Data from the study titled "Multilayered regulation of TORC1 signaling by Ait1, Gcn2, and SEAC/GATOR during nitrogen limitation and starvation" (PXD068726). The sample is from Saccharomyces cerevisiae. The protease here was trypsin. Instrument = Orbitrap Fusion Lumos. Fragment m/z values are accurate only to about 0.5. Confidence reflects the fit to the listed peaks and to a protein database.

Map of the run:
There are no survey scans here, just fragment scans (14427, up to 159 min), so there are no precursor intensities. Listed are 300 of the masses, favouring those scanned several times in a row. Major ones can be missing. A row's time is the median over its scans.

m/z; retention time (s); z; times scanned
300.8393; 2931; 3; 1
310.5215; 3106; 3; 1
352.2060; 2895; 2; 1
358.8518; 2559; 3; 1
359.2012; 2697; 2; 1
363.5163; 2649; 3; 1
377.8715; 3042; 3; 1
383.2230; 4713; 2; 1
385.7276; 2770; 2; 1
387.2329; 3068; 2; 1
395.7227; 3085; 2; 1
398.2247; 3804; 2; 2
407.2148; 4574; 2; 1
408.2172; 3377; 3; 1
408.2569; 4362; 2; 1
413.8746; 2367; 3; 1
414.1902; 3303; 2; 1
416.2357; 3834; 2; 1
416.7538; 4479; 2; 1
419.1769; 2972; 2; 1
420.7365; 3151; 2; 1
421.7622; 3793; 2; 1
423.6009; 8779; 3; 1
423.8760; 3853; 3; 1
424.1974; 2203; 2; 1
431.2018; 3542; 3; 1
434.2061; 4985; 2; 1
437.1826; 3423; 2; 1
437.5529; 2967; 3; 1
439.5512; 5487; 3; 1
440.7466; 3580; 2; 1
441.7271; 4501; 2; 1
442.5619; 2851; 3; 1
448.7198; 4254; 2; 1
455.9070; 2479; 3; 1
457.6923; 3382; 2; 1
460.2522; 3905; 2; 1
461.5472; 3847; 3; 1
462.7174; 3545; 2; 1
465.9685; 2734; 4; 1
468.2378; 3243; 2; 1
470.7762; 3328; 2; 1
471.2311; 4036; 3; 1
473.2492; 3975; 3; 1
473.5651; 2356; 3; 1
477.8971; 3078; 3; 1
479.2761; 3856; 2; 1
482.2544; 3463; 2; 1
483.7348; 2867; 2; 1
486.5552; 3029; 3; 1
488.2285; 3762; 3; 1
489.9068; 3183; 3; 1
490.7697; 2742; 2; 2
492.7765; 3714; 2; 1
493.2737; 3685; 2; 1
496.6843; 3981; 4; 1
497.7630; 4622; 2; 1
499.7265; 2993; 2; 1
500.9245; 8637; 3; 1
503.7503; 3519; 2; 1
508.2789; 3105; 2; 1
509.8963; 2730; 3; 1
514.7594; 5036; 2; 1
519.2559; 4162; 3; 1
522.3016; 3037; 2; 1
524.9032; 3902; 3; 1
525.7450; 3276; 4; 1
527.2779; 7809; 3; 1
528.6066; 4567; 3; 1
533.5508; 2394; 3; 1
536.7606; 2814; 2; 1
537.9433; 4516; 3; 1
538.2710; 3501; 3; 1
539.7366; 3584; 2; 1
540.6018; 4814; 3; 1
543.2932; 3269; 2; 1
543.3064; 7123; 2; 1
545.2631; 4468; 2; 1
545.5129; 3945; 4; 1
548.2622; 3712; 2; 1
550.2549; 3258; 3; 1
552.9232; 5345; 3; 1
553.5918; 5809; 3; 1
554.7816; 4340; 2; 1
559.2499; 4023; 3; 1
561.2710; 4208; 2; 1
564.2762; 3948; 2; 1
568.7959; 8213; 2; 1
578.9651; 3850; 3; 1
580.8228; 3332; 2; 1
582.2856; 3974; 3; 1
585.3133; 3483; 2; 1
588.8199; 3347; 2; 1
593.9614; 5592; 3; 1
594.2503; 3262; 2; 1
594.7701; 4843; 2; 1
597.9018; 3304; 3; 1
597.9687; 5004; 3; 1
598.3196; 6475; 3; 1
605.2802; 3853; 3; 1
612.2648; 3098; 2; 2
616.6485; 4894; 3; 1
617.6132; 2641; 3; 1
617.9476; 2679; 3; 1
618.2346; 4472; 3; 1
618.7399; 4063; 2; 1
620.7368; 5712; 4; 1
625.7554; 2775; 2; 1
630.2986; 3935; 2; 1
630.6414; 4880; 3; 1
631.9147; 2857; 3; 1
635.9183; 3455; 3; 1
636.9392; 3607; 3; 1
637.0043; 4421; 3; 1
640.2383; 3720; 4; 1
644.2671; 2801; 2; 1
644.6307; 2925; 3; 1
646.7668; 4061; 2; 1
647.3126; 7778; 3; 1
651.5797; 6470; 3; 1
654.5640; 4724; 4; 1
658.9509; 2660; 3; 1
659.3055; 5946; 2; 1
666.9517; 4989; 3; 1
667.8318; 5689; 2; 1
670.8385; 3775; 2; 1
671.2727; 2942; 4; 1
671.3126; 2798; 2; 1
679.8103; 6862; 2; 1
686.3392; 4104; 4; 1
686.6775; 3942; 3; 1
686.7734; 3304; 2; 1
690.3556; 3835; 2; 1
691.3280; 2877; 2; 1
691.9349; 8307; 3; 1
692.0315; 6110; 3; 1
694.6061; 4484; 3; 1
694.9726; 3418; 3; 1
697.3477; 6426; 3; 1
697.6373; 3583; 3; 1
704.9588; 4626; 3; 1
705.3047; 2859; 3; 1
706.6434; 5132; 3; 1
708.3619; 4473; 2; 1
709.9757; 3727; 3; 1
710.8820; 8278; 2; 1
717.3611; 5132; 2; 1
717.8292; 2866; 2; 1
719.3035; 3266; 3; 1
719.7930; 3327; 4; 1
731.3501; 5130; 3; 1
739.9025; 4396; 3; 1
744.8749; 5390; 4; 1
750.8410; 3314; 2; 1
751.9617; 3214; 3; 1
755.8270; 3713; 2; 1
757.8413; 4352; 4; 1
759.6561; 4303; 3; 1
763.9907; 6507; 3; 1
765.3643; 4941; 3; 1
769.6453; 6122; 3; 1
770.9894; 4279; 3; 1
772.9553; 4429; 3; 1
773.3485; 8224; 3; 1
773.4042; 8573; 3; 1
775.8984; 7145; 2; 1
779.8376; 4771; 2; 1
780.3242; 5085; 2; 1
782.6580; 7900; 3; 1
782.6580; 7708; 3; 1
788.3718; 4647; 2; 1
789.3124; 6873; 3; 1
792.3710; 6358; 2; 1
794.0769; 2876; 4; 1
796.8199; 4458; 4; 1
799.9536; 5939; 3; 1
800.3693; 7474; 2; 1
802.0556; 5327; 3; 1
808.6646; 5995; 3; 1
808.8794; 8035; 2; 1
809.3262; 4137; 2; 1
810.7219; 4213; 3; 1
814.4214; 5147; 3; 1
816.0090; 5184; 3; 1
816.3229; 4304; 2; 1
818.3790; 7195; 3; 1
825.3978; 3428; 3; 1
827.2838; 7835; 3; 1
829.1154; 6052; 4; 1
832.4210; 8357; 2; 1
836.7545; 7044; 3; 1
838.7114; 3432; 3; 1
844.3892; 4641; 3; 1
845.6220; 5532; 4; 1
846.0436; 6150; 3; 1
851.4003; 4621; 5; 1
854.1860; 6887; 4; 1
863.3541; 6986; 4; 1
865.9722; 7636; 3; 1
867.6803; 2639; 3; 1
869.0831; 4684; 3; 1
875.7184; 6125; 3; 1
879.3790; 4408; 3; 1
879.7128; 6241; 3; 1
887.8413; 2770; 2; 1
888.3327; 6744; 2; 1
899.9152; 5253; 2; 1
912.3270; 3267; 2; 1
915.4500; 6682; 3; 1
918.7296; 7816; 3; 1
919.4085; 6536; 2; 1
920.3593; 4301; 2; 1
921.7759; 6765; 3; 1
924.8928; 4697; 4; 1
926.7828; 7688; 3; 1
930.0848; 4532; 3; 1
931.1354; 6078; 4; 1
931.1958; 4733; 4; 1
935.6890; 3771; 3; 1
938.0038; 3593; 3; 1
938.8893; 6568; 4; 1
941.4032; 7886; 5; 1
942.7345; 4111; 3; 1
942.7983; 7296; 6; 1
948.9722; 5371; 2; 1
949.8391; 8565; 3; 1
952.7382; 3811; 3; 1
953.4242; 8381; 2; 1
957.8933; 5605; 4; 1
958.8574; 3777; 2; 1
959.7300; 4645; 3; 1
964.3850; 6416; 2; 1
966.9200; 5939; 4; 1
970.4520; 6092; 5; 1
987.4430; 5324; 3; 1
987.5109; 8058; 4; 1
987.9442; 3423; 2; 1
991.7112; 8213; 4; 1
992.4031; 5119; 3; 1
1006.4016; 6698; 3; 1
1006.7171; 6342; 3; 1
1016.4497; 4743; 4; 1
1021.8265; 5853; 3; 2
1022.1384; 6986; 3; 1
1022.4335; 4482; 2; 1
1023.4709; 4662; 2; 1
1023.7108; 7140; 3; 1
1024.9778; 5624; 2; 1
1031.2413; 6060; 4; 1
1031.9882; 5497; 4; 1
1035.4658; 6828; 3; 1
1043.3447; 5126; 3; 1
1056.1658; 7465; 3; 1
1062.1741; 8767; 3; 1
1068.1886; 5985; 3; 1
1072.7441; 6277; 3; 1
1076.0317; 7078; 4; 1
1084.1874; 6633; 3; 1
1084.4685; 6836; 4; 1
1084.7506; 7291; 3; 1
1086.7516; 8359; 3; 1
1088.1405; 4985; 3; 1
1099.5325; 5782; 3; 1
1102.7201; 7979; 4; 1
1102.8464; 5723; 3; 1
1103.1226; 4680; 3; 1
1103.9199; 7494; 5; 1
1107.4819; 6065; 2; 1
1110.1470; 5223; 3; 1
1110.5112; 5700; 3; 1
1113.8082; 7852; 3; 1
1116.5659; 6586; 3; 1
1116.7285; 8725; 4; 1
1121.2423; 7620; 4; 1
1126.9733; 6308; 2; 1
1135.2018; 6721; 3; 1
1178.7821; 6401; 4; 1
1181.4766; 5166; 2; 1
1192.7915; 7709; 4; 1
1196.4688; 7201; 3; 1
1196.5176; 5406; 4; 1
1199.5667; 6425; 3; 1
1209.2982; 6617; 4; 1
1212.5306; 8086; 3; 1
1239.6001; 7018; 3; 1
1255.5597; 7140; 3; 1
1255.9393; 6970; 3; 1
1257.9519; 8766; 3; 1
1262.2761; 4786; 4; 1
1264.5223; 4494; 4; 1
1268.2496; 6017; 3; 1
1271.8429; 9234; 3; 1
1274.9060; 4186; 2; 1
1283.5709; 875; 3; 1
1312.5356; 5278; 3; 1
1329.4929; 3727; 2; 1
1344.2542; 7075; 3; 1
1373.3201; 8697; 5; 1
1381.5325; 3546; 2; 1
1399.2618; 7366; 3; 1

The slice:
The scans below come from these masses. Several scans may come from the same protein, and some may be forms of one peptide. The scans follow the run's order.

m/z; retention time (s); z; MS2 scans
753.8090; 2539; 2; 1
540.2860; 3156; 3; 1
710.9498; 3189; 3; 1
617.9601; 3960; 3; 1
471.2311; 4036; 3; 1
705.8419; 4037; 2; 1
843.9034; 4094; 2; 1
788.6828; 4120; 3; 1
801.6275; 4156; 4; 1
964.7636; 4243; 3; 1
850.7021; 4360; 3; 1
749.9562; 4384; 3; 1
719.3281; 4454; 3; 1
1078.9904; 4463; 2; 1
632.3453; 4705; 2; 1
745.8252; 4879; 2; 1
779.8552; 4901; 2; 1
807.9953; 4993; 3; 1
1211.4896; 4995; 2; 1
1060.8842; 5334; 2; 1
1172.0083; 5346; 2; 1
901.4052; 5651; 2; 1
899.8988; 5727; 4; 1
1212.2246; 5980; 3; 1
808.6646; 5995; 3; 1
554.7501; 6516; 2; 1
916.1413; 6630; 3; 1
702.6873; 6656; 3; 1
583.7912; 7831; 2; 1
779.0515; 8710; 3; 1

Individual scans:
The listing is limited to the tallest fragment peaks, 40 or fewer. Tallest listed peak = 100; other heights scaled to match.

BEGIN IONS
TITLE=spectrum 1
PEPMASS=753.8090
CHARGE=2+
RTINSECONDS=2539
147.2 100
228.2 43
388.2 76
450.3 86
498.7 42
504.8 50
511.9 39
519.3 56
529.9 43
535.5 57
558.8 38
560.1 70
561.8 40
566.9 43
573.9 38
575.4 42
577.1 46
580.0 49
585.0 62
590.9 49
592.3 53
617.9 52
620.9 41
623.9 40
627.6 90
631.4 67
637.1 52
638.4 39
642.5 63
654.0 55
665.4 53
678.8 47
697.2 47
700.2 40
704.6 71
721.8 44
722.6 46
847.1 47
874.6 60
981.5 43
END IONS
Ions assigned:
* 147.2 = y1
* 642.5 = y5
* 228.2 = b2
* 388.2 = b3
* 535.5 = b4
* 874.6 = y8-H3PO4
Top hit: LNC[+57.0215]M[+15.9949]SDKDNS[+79.9663]VK
Certainty: tentative, 50%
Competing matches: LNC[+57.0215]M[+15.9949]S[+79.9663]DKDNSVK, tentative, 45%
Source protein: Uncharacterized protein YJL016W (YJL016W, P47072)

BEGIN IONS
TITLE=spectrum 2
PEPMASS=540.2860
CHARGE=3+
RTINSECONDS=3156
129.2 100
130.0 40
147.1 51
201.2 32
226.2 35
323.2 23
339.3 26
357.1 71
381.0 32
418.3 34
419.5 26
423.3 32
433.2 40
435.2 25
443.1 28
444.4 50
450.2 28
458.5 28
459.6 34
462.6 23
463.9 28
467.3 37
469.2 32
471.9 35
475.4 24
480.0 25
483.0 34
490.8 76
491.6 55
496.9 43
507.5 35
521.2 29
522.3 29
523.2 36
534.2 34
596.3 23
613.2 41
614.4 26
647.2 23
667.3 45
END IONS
Ions assigned:
* 147.1 = y1
* 444.4 = y4
* 467.3 = y8²⁺
* 614.4 = b5
* 129.2 = y1-H2O
* 596.3 = b5-H2O
* 201.2 = a2
* 339.3 = y3-H2O or b3-H2O
* 357.1 = y3 or b3
* 507.5 = p-H3PO4³⁺
* 534.2 = p-H2O³⁺
Top hit: EVKQEAPKS[+79.9663]PSPLK with an M+1 precursor
Certainty: tentative, 45%
Competing matches: EVKQEAPKSPS[+79.9663]PLK with an M+1 precursor, tentative, 40%; something else, speculative, 15%
Source protein: Coronin-like protein (CRN1, Q06440)

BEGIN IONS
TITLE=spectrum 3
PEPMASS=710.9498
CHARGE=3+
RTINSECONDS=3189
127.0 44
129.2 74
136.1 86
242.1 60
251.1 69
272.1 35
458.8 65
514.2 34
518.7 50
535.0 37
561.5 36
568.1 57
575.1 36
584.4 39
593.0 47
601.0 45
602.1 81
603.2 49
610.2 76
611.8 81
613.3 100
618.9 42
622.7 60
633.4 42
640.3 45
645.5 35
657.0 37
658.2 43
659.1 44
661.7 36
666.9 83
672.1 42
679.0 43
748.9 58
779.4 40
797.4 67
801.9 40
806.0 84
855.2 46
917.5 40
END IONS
Ions assigned:
* 272.1 = y2
* 602.1 = y10²⁺
* 659.1 = y11²⁺
* 797.4 = y13²⁺
* 855.2 = y14²⁺
* 779.4 = y7-H3PO4
* 136.1 = imm Y
Top hit: GSDYDYNNSTHSAEHT[+79.9663]PR
Certainty: good, 85%
Competing matches: GSDYDYNNSTHS[+79.9663]AEHTPR, speculative, 5%
Source protein: Protein HBT1 (HBT1, Q07653)

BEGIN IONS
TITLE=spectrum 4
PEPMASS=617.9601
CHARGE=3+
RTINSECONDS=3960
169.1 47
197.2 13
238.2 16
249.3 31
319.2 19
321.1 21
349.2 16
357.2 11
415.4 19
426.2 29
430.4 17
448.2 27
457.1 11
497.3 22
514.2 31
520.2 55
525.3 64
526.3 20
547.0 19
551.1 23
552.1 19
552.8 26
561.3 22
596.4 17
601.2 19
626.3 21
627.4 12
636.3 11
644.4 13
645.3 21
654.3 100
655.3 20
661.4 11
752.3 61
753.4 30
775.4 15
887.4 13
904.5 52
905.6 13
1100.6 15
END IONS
Ions assigned:
* 319.2 = y3
* 448.2 = y4
* 661.4 = y6
* 775.4 = y7
* 904.5 = y8
* 1100.6 = y10
* 551.1 = y10²⁺
* 357.2 = b3
* 752.3 = b6
* 596.4 = b10²⁺
* 887.4 = y8-NH3
* 426.2 = b4-H3PO4
* 525.3 = b5-H3PO4
* 654.3 = b6-H3PO4 or b12-H3PO4²⁺
* 526.3 = b5-H3PO4 M+1
* 753.4 = b6 M+1
* 905.6 = y8 M+1
Top hit: RAES[+79.9663]VEPVENNVETAK
Certainty: firm, 99%
Source protein: Protein SPP41 (SPP41, P38904)

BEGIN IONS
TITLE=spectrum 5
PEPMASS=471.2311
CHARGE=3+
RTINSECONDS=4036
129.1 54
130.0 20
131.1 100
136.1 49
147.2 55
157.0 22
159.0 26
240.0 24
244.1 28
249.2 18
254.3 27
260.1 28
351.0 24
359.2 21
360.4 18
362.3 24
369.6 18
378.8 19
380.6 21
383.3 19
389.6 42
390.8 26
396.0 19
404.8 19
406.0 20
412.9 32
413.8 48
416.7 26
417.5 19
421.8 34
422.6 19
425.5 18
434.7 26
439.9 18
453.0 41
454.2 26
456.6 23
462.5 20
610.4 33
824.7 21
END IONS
Ions assigned:
* 147.2 = y1
* 260.1 = y2
* 359.2 = y3
* 610.4 = y5
* 362.3 = y6²⁺
* 412.9 = y7²⁺
* 456.6 = y8²⁺
* 159.0 = b2
* 129.1 = y1-H2O
* 131.1 = a2
Top hit: SAS[+79.9663]SSSTINHVLK with an M+1 precursor
Certainty: tentative, 50%
Competing matches: SASS[+79.9663]SSTINHVLK with an M+1 precursor, speculative, 20%; S[+79.9663]ASSSSTINHVLK with an M+1 precursor, speculative, 15%; SASSS[+79.9663]STINHVLK with an M+1 precursor, speculative, 10%
Source protein: Coronin-like protein (CRN1, Q06440)

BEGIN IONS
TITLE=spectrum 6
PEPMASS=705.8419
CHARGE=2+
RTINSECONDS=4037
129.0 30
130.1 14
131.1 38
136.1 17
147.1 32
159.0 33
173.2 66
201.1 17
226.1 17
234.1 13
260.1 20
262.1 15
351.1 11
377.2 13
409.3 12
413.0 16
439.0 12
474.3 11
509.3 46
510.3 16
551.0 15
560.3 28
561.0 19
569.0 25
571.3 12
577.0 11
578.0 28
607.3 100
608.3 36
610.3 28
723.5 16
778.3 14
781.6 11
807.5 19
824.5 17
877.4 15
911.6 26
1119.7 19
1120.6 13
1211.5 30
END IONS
Ions assigned:
* 147.1 = y1
* 260.1 = y2
* 610.3 = y5
* 723.5 = y6
* 824.5 = y7
* 159.0 = b2
* 413.0 = b4
* 129.0 = y1-H2O
* 578.0 = y11-H3PO4²⁺
* 569.0 = b6-H2O
* 131.1 = a2
Top hit: SASS[+79.9663]SSTINHVLK
Certainty: speculative, 35%
Competing matches: SAS[+79.9663]SSSTINHVLK, speculative, 35%; SASSS[+79.9663]STINHVLK, speculative, 25%
Source protein: Coronin-like protein (CRN1, Q06440)

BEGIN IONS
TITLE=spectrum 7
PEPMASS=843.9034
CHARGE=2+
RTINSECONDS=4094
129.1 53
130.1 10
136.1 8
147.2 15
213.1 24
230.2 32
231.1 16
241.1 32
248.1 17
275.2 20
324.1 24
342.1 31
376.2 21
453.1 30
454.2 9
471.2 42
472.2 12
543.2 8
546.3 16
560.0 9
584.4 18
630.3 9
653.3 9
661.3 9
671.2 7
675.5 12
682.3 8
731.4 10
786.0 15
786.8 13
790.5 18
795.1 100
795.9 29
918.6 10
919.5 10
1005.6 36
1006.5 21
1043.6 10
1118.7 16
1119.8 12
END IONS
Ions assigned:
* 147.2 = y1
* 275.2 = y2
* 376.2 = y3
* 546.3 = y5
* 661.3 = y6
* 790.5 = y7
* 918.6 = y8
* 1005.6 = y9
* 1118.7 = y10
* 560.0 = y10²⁺
* 682.3 = b5
* 129.1 = y1-H2O
* 241.1 = b2-H3PO4
* 342.1 = b3-H3PO4
* 471.2 = b4-H3PO4
* 584.4 = b5-H3PO4
* 671.2 = b6-H3PO4
* 1043.6 = b9-H3PO4
* 795.1 = p-H3PO4²⁺
* 472.2 = b4-H3PO4 M+1
* 1006.5 = y9 M+1
* 1119.8 = y10 M+1
Top hit: [+42.0106]-S[+79.9663]ETELSKEDAVTKK
Certainty: good, 85%
Competing matches: [+42.0106]-SET[+79.9663]ELSKEDAVTKK, speculative, 10%
Source protein: Nucleolar protein 13 (NOP13, P53883)

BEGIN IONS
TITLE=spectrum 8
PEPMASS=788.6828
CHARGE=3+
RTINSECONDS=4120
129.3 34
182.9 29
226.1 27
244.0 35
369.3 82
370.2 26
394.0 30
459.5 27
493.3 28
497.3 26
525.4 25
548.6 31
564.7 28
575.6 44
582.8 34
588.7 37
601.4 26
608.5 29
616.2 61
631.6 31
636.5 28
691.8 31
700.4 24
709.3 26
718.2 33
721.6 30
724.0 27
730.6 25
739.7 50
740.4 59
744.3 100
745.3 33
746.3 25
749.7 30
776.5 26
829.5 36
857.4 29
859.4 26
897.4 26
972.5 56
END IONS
Ions assigned:
* 564.7 = y14³⁺
* 616.2 = b6
* 744.3 = b8
* 857.4 = b9
* 972.5 = b10
* 601.4 = b12²⁺
* 745.3 = b8 M+1
Top hit: RTAGDDGALDQTENTS[+79.9663]IS[+79.9663]PKK
Certainty: speculative, 25%
Competing matches: RTAGDDGALDQTENT[+79.9663]S[+79.9663]ISPKK, speculative, 20%; RTAGDDGALDQTENT[+79.9663]SIS[+79.9663]PKK, speculative, 15%; RTAGDDGALDQT[+79.9663]ENTS[+79.9663]ISPKK, speculative, 10%; something else, speculative, 30%
Source protein: Suppressor of mar1-1 protein (SUM1, P46676), if the peptide is right

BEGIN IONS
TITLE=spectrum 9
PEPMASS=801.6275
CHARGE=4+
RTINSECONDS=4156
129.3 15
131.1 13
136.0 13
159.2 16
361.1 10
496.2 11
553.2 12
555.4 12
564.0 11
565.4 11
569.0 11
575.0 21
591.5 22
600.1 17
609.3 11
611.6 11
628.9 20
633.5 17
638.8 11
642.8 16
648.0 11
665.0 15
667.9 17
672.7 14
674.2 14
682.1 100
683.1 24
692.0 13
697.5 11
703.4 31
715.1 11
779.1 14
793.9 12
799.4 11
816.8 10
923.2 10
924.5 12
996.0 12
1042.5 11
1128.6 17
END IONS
Ions assigned:
* 555.4 = y5
* 1128.6 = y11
* 633.5 = y12²⁺
* 682.1 = y13²⁺
* 996.0 = y19²⁺
* 159.2 = b2
* 665.0 = b13²⁺
* 609.3 = y6-NH3
* 779.1 = y15-H2O²⁺
* 131.1 = a2
Top hit: SAGTEISSSES[+79.9663]PDKATPDPHSNSTIAGHTLK with an M+1 precursor
Certainty: speculative, 30%
Competing matches: SAGTEISSSESPDKAT[+79.9663]PDPHSNSTIAGHTLK with an M+1 precursor, speculative, 20%; SAGTEIS[+79.9663]SSESPDKATPDPHSNSTIAGHTLK with an M+1 precursor, speculative, 10%; SAGTEISS[+79.9663]SESPDKATPDPHSNSTIAGHTLK with an M+1 precursor, speculative, 5%; something else, speculative, 35%
Source protein: Protein SPP41 (SPP41, P38904), if the peptide is right

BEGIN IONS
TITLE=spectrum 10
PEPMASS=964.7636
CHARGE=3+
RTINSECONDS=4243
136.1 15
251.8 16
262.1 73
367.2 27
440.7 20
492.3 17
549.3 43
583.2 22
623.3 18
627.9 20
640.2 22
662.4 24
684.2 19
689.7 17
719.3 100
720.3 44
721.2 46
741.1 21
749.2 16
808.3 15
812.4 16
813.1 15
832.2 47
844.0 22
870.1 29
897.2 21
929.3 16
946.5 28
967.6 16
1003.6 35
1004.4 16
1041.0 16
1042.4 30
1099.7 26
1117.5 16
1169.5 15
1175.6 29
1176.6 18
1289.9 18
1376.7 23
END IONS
Ions assigned:
* 262.1 = y2
* 492.3 = y4
* 549.3 = y5
* 662.4 = y6
* 719.3 = y7
* 832.2 = y8
* 946.5 = y9
* 1003.6 = y10
* 1175.6 = y12
* 1376.7 = y14
* 1041.0 = y21²⁺
* 583.2 = b6
* 812.4 = b8
* 1042.4 = b10
* 929.3 = y9-NH3
* 720.3 = y7 M+1
* 1004.4 = y10 M+1
* 1176.6 = y12 M+1
Top hit: GTSSIHNDTESANDSSNGN[+0.9840]GNLGLGTESR
Certainty: tentative, 50%
Competing matches: GTSSIHNDTESANDSSN[+0.9840]GNGNLGLGTESR, speculative, 35%; something else, speculative, 15%
Source protein: Suppressor of mar1-1 protein (SUM1, P46676), if the peptide is right

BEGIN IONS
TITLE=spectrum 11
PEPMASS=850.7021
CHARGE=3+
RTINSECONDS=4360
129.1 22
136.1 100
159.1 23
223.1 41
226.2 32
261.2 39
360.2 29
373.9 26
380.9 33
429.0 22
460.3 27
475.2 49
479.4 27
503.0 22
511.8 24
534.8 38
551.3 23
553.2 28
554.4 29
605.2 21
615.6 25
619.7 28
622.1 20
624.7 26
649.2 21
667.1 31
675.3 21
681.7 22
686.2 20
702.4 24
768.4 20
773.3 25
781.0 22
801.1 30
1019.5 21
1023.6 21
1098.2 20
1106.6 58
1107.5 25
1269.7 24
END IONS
Ions assigned:
* 261.2 = y2
* 360.2 = y3
* 475.2 = y4
* 702.4 = y6
* 1019.5 = y9
* 1106.6 = y10
* 1269.7 = y11
* 159.1 = b2
* 1023.6 = b11
* 129.1 = y1-H2O
* 136.1 = imm Y
* 1107.5 = y10 M+1
Top hit: ASYGSGGNSQNQEYSSDDNIDVNK with an M+1 precursor
Certainty: good, 90%
Source protein: Protein HBT1 (HBT1, Q07653)

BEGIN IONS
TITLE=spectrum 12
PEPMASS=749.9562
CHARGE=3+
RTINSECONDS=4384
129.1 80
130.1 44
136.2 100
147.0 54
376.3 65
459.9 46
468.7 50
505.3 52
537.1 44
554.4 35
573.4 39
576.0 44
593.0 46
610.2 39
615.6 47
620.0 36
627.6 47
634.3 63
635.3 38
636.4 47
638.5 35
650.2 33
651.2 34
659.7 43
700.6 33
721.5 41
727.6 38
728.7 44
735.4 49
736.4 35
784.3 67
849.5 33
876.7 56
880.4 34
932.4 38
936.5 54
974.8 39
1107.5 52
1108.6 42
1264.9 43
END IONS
Ions assigned:
* 147.0 = y1
* 376.3 = y3
* 505.3 = y4
* 634.3 = y5
* 735.4 = y6
* 849.5 = y7
* 936.5 = y8
* 1107.5 = y10
* 554.4 = y10²⁺
* 974.8 = y16²⁺
* 650.2 = y16³⁺
* 700.6 = b12²⁺
* 880.4 = b8-H3PO4
* 651.2 = b12-H3PO4²⁺
* 136.2 = imm Y
* 1108.6 = y10 M+1
Top hit: NGES[+79.9663]DLS[+79.9663]DYGNSNTEETKK
Certainty: firm, 98%
Source protein: Protein BFR2 (BFR2, Q06631)

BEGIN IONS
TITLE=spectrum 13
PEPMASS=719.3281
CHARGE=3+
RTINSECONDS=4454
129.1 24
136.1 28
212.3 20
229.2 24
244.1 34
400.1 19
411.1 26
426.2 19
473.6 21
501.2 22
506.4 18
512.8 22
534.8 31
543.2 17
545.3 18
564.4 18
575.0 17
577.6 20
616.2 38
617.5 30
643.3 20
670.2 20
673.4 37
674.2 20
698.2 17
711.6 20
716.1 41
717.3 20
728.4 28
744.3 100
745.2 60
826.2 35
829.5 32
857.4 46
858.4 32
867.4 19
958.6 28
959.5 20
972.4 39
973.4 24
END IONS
Ions assigned:
* 244.1 = y2
* 411.1 = y3
* 826.2 = y7
* 501.2 = b5
* 616.2 = b6
* 673.4 = b7
* 744.3 = b8
* 972.4 = b10
* 426.2 = y4-H3PO4
* 728.4 = y7-H3PO4
* 129.1 = a1 or y1-H2O
* 857.4 = b9 or y8-H3PO4
* 674.2 = b7 M+1
* 745.2 = b8 M+1
* 973.4 = b10 M+1
Top hit: RTAGDDGALDQTENTSIS[+79.9663]PK
Certainty: firm, 98%
Source protein: Suppressor of mar1-1 protein (SUM1, P46676)

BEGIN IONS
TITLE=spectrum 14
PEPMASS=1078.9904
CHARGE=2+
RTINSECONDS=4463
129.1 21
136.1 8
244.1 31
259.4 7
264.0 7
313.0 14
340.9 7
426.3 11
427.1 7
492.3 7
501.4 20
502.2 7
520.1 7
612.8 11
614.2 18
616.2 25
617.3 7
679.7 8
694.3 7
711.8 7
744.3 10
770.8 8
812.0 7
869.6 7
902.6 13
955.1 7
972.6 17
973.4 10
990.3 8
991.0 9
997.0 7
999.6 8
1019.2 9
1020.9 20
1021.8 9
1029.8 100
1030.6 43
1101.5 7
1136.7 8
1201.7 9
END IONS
Ions assigned:
* 244.1 = y2
* 770.8 = y14²⁺
* 501.4 = b5
* 616.2 = b6
* 744.3 = b8
* 972.6 = b10
* 313.0 = y3-H3PO4
* 426.3 = y4-H3PO4
* 614.2 = y6-H3PO4
* 694.3 = y6-H2O
* 129.1 = a1 or y1-H2O
* 1201.7 = b12 or y11-H3PO4
* 1029.8 = p-H3PO4²⁺
* 502.2 = b5 M+1
* 617.3 = b6 M+1
Top hit: RTAGDDGALDQTENTSIS[+79.9663]PK with an M+1 precursor
Certainty: fair, 70%
Competing matches: RTAGDDGALDQTENTS[+79.9663]ISPK with an M+1 precursor, speculative, 10%; something else, speculative, 20%
Source protein: Suppressor of mar1-1 protein (SUM1, P46676), if the peptide is right

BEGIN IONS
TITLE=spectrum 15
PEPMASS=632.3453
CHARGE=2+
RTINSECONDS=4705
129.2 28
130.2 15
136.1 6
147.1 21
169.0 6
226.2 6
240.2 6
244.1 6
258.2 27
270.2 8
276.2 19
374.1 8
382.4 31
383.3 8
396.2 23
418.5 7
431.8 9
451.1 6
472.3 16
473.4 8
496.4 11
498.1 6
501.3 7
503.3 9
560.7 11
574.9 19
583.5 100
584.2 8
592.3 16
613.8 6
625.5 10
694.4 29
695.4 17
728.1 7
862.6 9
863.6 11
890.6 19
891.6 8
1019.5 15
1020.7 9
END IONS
Ions assigned:
* 147.1 = y1
* 276.2 = y2
* 472.3 = y4
* 270.2 = b2
* 383.3 = b3
* 496.4 = b4
* 625.5 = b5
* 258.2 = y2-H2O
* 694.4 = b6-H3PO4
* 396.2 = b7-H3PO4²⁺
* 890.6 = b8-H3PO4
* 1019.5 = b9-H3PO4
* 129.2 = a1 or y1-H2O
* 583.5 = p-H3PO4²⁺
* 695.4 = b6-H3PO4 M+1
* 891.6 = b8-H3PO4 M+1
* 1020.7 = b9-H3PO4 M+1
Top hit: RILIES[+79.9663]PVEK
Certainty: firm, 99%
Source protein: Protein SPP41 (SPP41, P38904)

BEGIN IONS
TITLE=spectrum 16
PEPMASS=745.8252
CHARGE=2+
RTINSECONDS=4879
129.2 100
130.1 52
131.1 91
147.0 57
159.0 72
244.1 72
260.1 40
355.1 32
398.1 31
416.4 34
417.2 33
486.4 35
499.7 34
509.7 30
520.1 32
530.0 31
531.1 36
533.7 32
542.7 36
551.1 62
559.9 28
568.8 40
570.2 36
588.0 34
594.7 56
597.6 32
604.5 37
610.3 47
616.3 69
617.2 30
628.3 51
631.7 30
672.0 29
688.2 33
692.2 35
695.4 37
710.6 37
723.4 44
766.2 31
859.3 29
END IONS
Ions assigned:
* 147.0 = y1
* 260.1 = y2
* 610.3 = y5
* 723.4 = y6
* 499.7 = y9²⁺
* 159.0 = b2
* 131.1 = a2
Top hit: SAS[+79.9663]S[+79.9663]SSTINHVLK
Certainty: speculative, 35%
Competing matches: SASS[+79.9663]S[+79.9663]STINHVLK, speculative, 15%; SASSS[+79.9663]S[+79.9663]TINHVLK, speculative, 5%; S[+79.9663]ASS[+79.9663]SSTINHVLK, speculative, 5%; something else, tentative, 40%
Source protein: Coronin-like protein (CRN1, Q06440), if the peptide is right

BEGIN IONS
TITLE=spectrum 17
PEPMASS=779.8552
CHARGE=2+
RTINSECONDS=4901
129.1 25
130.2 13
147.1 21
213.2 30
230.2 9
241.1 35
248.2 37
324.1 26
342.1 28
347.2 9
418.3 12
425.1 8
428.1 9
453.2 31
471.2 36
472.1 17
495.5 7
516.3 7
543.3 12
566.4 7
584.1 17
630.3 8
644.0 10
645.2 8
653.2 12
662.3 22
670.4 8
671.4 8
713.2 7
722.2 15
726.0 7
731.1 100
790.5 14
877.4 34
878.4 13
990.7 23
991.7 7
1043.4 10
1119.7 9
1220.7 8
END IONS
Against scan 7, the neutral mass is about 128.10 Da lighter. Recurring here: that scan's y1. Moved by the same mass: that scan's y3 to 248.2 (y2 here), y5 to 418.3 (y4 here), y7 to 662.3 (y6 here), y8 to 790.5 (y7 here), y9 to 877.4 (y8 here).
Ions assigned:
* 147.1 = y1
* 248.2 = y2
* 347.2 = y3
* 418.3 = y4
* 662.3 = y6
* 790.5 = y7
* 877.4 = y8
* 990.7 = y9
* 1119.7 = y10
* 1220.7 = y11
* 129.1 = y1-H2O
* 230.2 = y2-H2O
* 516.3 = y5-NH3
* 241.1 = b2-H3PO4
* 342.1 = b3-H3PO4
* 471.2 = b4-H3PO4
* 584.1 = b5-H3PO4
* 671.4 = b6-H3PO4
* 1043.4 = b9-H3PO4
* 731.1 = p-H3PO4²⁺
* 878.4 = y8 M+1
* 991.7 = y9 M+1
Top hit: [+42.0106]-S[+79.9663]ETELSKEDAVTK
Certainty: good, 90%
Competing matches: [+42.0106]-SET[+79.9663]ELSKEDAVTK, speculative, 5%
Source protein: Nucleolar protein 13 (NOP13, P53883)

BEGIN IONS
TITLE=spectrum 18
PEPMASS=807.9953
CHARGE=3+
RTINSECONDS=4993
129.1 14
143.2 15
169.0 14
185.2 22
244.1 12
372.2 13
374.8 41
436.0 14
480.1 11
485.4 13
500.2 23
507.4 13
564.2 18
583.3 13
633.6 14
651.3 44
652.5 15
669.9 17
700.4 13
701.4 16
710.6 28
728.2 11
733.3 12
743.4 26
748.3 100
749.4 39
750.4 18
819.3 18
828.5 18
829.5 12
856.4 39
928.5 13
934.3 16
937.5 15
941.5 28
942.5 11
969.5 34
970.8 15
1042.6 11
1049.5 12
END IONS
Ions assigned:
* 436.0 = y3
* 564.2 = y5
* 651.3 = y6
* 748.3 = y7
* 374.8 = y7²⁺
* 819.3 = y8
* 934.3 = y9
* 1049.5 = y10
* 143.2 = a2 or b3²⁺
* 749.4 = y7 M+1
Top hit: VANEETDTAT[+79.9663]FNDDAPSGATC[+57.0215]R
Certainty: tentative, 40%
Competing matches: VANEET[+79.9663]DTATFNDDAPSGATC[+57.0215]R, speculative, 30%; VANEETDT[+79.9663]ATFNDDAPSGATC[+57.0215]R, speculative, 20%
Source protein: ERAD-associated E3 ubiquitin-protein ligase DOA10 (SSM4, P40318)

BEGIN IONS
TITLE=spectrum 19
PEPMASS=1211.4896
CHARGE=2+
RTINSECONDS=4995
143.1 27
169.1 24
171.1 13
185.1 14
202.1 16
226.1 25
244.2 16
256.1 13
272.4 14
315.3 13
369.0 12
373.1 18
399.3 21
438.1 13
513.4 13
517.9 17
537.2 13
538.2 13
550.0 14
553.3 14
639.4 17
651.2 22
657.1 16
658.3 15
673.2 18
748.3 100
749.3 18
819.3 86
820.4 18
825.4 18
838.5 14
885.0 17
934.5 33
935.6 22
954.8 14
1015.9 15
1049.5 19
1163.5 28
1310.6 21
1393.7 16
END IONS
Ions assigned:
* 651.2 = y6
* 748.3 = y7
* 819.3 = y8
* 934.5 = y9
* 1049.5 = y10
* 1163.5 = y11
* 1310.6 = y12
* 171.1 = b2
* 1393.7 = y13-H3PO4
* 143.1 = a2
* 749.3 = y7 M+1
* 820.4 = y8 M+1
* 935.6 = y9 M+1
Top hit: VANEETDTAT[+79.9663]FNDDAPSGATC[+57.0215]R
Certainty: tentative, 40%
Competing matches: VANEETDT[+79.9663]ATFNDDAPSGATC[+57.0215]R, speculative, 30%; VANEET[+79.9663]DTATFNDDAPSGATC[+57.0215]R, speculative, 20%
Source protein: ERAD-associated E3 ubiquitin-protein ligase DOA10 (SSM4, P40318)

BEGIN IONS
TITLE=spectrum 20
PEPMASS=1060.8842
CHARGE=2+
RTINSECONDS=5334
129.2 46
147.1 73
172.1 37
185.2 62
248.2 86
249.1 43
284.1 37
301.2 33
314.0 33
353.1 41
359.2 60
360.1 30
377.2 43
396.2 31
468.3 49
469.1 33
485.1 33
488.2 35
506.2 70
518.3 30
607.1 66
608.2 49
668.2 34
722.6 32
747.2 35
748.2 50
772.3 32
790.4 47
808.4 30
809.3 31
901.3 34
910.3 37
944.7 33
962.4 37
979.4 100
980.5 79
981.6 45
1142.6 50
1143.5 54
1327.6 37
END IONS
Ions assigned:
* 147.1 = y1
* 248.2 = y2
* 377.2 = y3
* 506.2 = y4
* 808.4 = y7
* 979.4 = y9
* 1142.6 = y10
* 910.3 = y15²⁺
* 172.1 = b2
* 301.2 = b3
* 129.2 = y1-H2O
* 284.1 = b3-NH3
* 485.1 = b5-H3PO4
* 668.2 = a6
* 980.5 = y9 M+1
Top hit: NGES[+79.9663]DLS[+79.9663]DYGNSNTEETK with an M+1 precursor
Certainty: fair, 65%
Competing matches: NGESDLS[+79.9663]DY[+79.9663]GNSNTEETK with an M+1 precursor, speculative, 25%; NGES[+79.9663]DLSDY[+79.9663]GNSNTEETK with an M+1 precursor, speculative, 5%
Source protein: Protein BFR2 (BFR2, Q06631)

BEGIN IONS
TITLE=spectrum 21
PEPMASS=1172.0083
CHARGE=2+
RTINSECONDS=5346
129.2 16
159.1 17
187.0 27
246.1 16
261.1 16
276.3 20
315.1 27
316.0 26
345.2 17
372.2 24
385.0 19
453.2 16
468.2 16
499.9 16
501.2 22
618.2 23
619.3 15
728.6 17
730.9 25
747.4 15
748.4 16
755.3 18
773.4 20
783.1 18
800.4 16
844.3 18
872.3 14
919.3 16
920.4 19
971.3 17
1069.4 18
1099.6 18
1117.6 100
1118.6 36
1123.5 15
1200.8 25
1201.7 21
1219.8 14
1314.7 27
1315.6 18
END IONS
Ions assigned:
* 246.1 = y2
* 345.2 = y3
* 618.2 = y6
* 747.4 = y7
* 919.3 = y9
* 1117.6 = y11
* 187.0 = b2
* 315.1 = b3
* 372.2 = b4
* 501.2 = b5
* 129.2 = y1-H2O
* 844.3 = y8-H2O
* 1099.6 = y11-H2O
* 1314.7 = y13-H3PO4
* 800.4 = b8-H2O
* 159.1 = a2
* 1123.5 = p-H3PO4²⁺
* 1118.6 = y11 M+1
* 1315.6 = y13-H3PO4 M+1
Top hit: DAQGEESTINT[+79.9663]PTGDESGEVVK
Certainty: fair, 65%
Competing matches: DAQGEES[+79.9663]TINTPTGDESGEVVK, speculative, 20%; DAQGEEST[+79.9663]INTPTGDESGEVVK, speculative, 5%
Source protein: Nucleolar protein 13 (NOP13, P53883)

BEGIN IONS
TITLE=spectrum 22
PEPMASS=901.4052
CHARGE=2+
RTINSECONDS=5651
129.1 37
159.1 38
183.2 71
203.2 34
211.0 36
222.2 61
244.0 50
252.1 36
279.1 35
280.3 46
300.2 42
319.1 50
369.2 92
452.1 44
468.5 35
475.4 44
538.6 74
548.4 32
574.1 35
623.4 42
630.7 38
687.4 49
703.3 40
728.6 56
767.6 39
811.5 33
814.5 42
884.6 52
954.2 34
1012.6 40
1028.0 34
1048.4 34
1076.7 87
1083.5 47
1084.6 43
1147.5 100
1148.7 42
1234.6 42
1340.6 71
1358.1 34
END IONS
Ions assigned:
* 203.2 = y2
* 300.2 = y3
* 814.5 = y14²⁺
* 767.6 = b6
* 1076.7 = b9
* 1147.5 = b10
* 1234.6 = b11
* 369.2 = y4-H3PO4
* 1148.7 = b10 M+1
Top hit: SSM[+15.9949]C[+57.0215]ERPIVASTS[+79.9663]PIA
Certainty: fair, 80%
Competing matches: something else, speculative, 20%
Source protein: Uncharacterized protein YJL016W (YJL016W, P47072), if the peptide is right

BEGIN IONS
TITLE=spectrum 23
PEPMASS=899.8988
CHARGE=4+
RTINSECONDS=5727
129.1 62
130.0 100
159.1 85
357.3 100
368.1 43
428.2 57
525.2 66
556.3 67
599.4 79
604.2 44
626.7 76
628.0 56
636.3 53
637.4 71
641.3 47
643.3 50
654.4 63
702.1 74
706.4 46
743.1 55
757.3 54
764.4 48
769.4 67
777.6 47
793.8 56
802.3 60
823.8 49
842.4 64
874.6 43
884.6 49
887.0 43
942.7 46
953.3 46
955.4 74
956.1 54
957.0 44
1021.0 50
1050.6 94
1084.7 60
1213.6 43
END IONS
Ions assigned:
* 357.3 = y3
* 428.2 = y4
* 525.2 = y5
* 654.4 = y6
* 769.4 = y7
* 884.6 = y8
* 955.4 = y9
* 1084.7 = y10
* 1213.6 = y11
* 1050.6 = y19²⁺
* 953.3 = b8
* 626.7 = b11²⁺
* 129.1 = y1-H2O
* 159.1 = imm W
Top hit: KSS[+79.9663]DIDQVNNAEDPSRDTSGWEEADDEPAPIK with an M+1 precursor
Certainty: tentative, 50%
Competing matches: KS[+79.9663]SDIDQVNNAEDPSRDTSGWEEADDEPAPIK with an M+1 precursor, tentative, 40%
Source protein: Coronin-like protein (CRN1, Q06440)

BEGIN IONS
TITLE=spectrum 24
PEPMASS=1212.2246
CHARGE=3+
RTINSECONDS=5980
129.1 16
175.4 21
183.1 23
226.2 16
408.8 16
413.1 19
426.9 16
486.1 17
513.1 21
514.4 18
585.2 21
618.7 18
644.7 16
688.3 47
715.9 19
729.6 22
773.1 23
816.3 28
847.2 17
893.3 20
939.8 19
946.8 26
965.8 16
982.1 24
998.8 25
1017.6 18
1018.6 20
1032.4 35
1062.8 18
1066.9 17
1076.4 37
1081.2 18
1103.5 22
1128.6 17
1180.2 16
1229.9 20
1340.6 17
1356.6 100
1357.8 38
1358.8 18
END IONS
Ions assigned:
* 688.3 = y6
* 816.3 = y7
* 408.8 = y7²⁺
* 1017.6 = y9
* 1356.6 = y12
* 965.8 = b16²⁺
* 1128.6 = y10-H2O
* 226.2 = b2-H2O
* 1103.5 = b9-H3PO4
* 1357.8 = y12 M+1
Top hit: ENAEYERKT[+79.9663]PGDEETTTFVPLENSQPSDTIR with an M+1 precursor
Certainty: speculative, 35%
Competing matches: ENAEYERKTPGDEETT[+79.9663]TFVPLENSQPSDTIR with an M+1 precursor, speculative, 10%; ENAEYERKTPGDEET[+79.9663]TTFVPLENSQPSDTIR with an M+1 precursor, speculative, 5%; ENAEYERKTPGDEETTT[+79.9663]FVPLENSQPSDTIR with an M+1 precursor, speculative, 5%; something else, tentative, 45%
Source protein: Suppressor of mar1-1 protein (SUM1, P46676), if the peptide is right

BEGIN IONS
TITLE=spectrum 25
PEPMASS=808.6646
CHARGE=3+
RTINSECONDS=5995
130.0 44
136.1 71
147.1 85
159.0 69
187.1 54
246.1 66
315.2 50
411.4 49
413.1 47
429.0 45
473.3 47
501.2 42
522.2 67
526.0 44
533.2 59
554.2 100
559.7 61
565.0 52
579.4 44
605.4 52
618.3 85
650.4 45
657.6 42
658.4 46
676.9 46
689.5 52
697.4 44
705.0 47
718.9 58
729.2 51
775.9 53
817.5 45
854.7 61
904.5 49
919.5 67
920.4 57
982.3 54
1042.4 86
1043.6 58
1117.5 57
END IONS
Ions assigned:
* 147.1 = y1
* 246.1 = y2
* 618.3 = y6
* 919.5 = y9
* 1117.5 = y11
* 559.7 = y11²⁺
* 187.1 = b2
* 315.2 = b3
* 501.2 = b5
* 159.0 = a2
* 775.9 = p-H3PO4³⁺
Top hit: DAQGEES[+79.9663]TINT[+79.9663]PTGDESGEVVK with an M+1 precursor
Certainty: tentative, 45%
Competing matches: DAQGEEST[+79.9663]INT[+79.9663]PTGDESGEVVK with an M+1 precursor, speculative, 25%; DAQGEES[+79.9663]T[+79.9663]INTPTGDESGEVVK with an M+1 precursor, speculative, 20%; something else, speculative, 10%
Source protein: Nucleolar protein 13 (NOP13, P53883)

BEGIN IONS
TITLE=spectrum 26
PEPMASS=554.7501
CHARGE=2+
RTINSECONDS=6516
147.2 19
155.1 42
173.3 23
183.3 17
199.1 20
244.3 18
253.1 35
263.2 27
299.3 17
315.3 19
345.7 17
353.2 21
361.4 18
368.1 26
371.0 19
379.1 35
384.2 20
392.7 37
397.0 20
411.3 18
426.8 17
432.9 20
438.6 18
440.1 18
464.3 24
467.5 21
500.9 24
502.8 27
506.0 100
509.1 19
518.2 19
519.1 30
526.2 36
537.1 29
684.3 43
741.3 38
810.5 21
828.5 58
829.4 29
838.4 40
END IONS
Ions assigned:
* 379.1 = y3
* 526.2 = y4
* 684.3 = y6
* 741.3 = y7
* 828.5 = y8
* 368.1 = b3
* 384.2 = b5-H3PO4
* 253.1 = a2
* 506.0 = p-H3PO4²⁺
* 829.4 = y8 M+1
Top hit: S[+79.9663]ISGGTFGFR
Certainty: firm, 99%
Source protein: Protein HBT1 (HBT1, Q07653)

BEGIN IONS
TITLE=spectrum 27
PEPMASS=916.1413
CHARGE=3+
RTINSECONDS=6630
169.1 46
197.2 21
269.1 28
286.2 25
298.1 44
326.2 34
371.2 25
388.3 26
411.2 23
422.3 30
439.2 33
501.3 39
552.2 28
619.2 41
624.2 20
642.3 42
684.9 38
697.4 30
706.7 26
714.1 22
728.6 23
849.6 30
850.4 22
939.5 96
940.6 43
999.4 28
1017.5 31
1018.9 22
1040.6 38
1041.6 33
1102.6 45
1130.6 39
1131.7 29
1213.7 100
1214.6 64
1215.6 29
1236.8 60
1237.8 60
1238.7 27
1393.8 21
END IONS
Ions assigned:
* 388.3 = y3
* 501.3 = y4
* 728.6 = y6
* 939.5 = y8
* 1040.6 = y9
* 1236.8 = y11
* 642.3 = b6
* 1130.6 = b11
* 371.2 = y3-NH3
* 269.1 = b2-NH3
* 624.2 = b6-H2O
* 999.4 = b10-H2O
* 706.7 = b14-H3PO4²⁺
* 286.2 = b2 or b5²⁺
* 1017.5 = b10 or b20-H3PO4²⁺
* 940.6 = y8 M+1
* 1131.7 = b11 M+1
Top hit: ERPSTANSSSITPT[+79.9663]PVTPNNLIQIK with an M+1 precursor
Certainty: tentative, 60%
Competing matches: ERPSTANSSSIT[+79.9663]PTPVTPNNLIQIK with an M+1 precursor, speculative, 25%; something else, speculative, 15%
Source protein: Suppressor of mar1-1 protein (SUM1, P46676)

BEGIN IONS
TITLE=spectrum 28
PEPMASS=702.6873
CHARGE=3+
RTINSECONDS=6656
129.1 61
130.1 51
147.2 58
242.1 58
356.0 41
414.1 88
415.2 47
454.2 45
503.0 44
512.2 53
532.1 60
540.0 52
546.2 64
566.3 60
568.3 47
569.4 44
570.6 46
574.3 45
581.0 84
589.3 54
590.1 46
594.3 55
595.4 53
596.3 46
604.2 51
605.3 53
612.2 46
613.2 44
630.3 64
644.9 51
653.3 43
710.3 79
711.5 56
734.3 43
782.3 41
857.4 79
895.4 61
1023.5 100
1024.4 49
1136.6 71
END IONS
Ions assigned:
* 147.2 = y1
* 512.2 = y4
* 613.2 = y5
* 710.3 = y6
* 857.4 = y7
* 242.1 = b2
* 1023.5 = b9
* 1136.6 = b10
* 129.1 = y1-H2O
* 1024.4 = b9 M+1
Top hit: IQNSDHITNIIFPTS[+79.9663]PTK
Certainty: fair, 70%
Competing matches: IQNSDHITNIIFPTSPT[+79.9663]K, speculative, 20%; IQNSDHITNIIFPT[+79.9663]SPTK, speculative, 5%
Source protein: Filament protein FIN1 (FIN1, Q03898)

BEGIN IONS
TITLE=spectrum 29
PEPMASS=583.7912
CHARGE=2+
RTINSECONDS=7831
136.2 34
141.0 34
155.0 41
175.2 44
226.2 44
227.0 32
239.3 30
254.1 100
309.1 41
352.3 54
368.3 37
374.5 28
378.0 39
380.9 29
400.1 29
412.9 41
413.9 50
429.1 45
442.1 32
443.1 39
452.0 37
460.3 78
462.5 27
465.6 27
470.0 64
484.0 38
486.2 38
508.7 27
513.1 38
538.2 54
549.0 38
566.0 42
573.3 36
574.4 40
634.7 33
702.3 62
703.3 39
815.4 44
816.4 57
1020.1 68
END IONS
Ions assigned:
* 175.2 = y1
* 460.3 = y4
* 573.3 = y5
* 702.3 = y6
* 815.4 = y7
* 254.1 = b3-H3PO4
Top hit: S[+79.9663]ALLEIPGMR
Certainty: firm, 99%
Source protein: Autophagy-related protein 20 (ATG20, Q07528)

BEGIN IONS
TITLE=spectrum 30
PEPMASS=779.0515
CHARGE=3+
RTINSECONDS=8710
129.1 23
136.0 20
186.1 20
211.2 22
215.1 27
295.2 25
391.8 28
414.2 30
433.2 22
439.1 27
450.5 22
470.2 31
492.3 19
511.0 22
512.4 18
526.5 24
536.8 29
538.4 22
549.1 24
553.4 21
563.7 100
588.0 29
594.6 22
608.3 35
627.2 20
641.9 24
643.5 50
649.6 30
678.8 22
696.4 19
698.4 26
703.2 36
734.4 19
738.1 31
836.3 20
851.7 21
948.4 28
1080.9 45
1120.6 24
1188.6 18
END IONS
Ions assigned:
* 549.1 = y4
* 836.3 = y7
* 1120.6 = y11
* 211.2 = b2
* 536.8 = b11²⁺
* 643.5 = b14²⁺
* 678.8 = b15²⁺
* 1080.9 = b23²⁺
* 594.6 = b14-H3PO4²⁺
Top hit: LPPVSS[+79.9663]PAAATAAAAAAVTSEMNR with an M+1 precursor
Certainty: tentative, 40%
Competing matches: LPPVS[+79.9663]SPAAATAAAAAAVTSEMNR with an M+1 precursor, speculative, 15%; something else, tentative, 45%
Source protein: Suppressor of mar1-1 protein (SUM1, P46676), if the peptide is right

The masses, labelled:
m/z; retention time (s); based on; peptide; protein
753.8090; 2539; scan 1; LNC[+57.0215]M[+15.9949]SDKDNS[+79.9663]VK (site uncertain); YJL016W
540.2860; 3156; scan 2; EVKQEAPKS[+79.9663]PSPLK with an M+1 precursor (site uncertain); CRN1
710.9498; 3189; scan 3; GSDYDYNNSTHSAEHT[+79.9663]PR (site uncertain); HBT1
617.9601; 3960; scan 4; RAES[+79.9663]VEPVENNVETAK; SPP41
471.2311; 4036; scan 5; SAS[+79.9663]SSSTINHVLK with an M+1 precursor (site uncertain); CRN1
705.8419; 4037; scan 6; SASS[+79.9663]SSTINHVLK (site uncertain); CRN1
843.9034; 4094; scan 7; [+42.0106]-S[+79.9663]ETELSKEDAVTKK (site uncertain); NOP13
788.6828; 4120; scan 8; RTAGDDGALDQTENTS[+79.9663]IS[+79.9663]PKK (only a guess); SUM1, if the peptide is right
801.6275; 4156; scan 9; SAGTEISSSES[+79.9663]PDKATPDPHSNSTIAGHTLK with an M+1 precursor (only a guess); SPP41, if the peptide is right
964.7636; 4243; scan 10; GTSSIHNDTESANDSSNGN[+0.9840]GNLGLGTESR (only a guess); SUM1, if the peptide is right
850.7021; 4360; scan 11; ASYGSGGNSQNQEYSSDDNIDVNK with an M+1 precursor; HBT1
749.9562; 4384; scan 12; NGES[+79.9663]DLS[+79.9663]DYGNSNTEETKK; BFR2
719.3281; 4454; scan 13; RTAGDDGALDQTENTSIS[+79.9663]PK; SUM1
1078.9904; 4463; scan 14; RTAGDDGALDQTENTSIS[+79.9663]PK with an M+1 precursor (uncertain); SUM1, if the peptide is right
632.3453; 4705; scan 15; RILIES[+79.9663]PVEK; SPP41
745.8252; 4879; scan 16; SAS[+79.9663]S[+79.9663]SSTINHVLK (only a guess); CRN1, if the peptide is right
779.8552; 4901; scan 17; [+42.0106]-S[+79.9663]ETELSKEDAVTK (site uncertain); NOP13
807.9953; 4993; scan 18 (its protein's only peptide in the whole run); VANEETDTAT[+79.9663]FNDDAPSGATC[+57.0215]R (site uncertain); SSM4 (rests on one peptide)
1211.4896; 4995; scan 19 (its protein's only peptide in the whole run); VANEETDTAT[+79.9663]FNDDAPSGATC[+57.0215]R (site uncertain); SSM4 (rests on one peptide)
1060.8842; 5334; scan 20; NGES[+79.9663]DLS[+79.9663]DYGNSNTEETK with an M+1 precursor (site uncertain); BFR2
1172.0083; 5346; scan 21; DAQGEESTINT[+79.9663]PTGDESGEVVK (site uncertain); NOP13
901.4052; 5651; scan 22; SSM[+15.9949]C[+57.0215]ERPIVASTS[+79.9663]PIA (uncertain); YJL016W, if the peptide is right
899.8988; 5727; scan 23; KSS[+79.9663]DIDQVNNAEDPSRDTSGWEEADDEPAPIK with an M+1 precursor (site uncertain); CRN1
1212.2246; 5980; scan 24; ENAEYERKT[+79.9663]PGDEETTTFVPLENSQPSDTIR with an M+1 precursor (only a guess); SUM1, if the peptide is right
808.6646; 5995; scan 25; DAQGEES[+79.9663]TINT[+79.9663]PTGDESGEVVK with an M+1 precursor (site uncertain); NOP13
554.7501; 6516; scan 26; S[+79.9663]ISGGTFGFR; HBT1
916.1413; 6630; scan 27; ERPSTANSSSITPT[+79.9663]PVTPNNLIQIK with an M+1 precursor (site uncertain); SUM1
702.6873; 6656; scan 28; IQNSDHITNIIFPTS[+79.9663]PTK (site uncertain); FIN1
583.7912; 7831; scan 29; S[+79.9663]ALLEIPGMR; ATG20
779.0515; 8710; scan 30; LPPVSS[+79.9663]PAAATAAAAAAVTSEMNR with an M+1 precursor (only a guess); SUM1, if the peptide is right

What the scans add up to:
- Scans 2, 5, 6 and 23: 3 peptides of Coronin-like protein (CRN1, Q06440). These scans cover residues 446-472 and 483-514 of its 651 residues. Scan 16 may belong here too.
- Scans 3, 11 and 26: 3 peptides of Protein HBT1 (HBT1, Q07653). These scans cover residues 842-865, 982-999 and 1034-1043 of its 1046 residues.
- Scans 4 and 15: 2 peptides of Protein SPP41 (SPP41, P38904). These scans cover residues 1011-1026 and 1062-1071 of its 1435 residues. Scan 9 may belong here too.
- Scans 7, 17, 21 and 25: 3 peptides of Nucleolar protein 13 (NOP13, P53883). These scans cover residues 2-15 and 95-116 of its 403 residues.
- Scans 12 and 20: 2 peptides of Protein BFR2 (BFR2, Q06631). These scans cover residues 38-56 of its 534 residues.
- Scans 13 and 27: 2 peptides of Suppressor of mar1-1 protein (SUM1, P46676). These scans cover residues 302-326 and 721-740 of its 1062 residues. Scans 8, 10, 14, 24 and 30 may belong here too.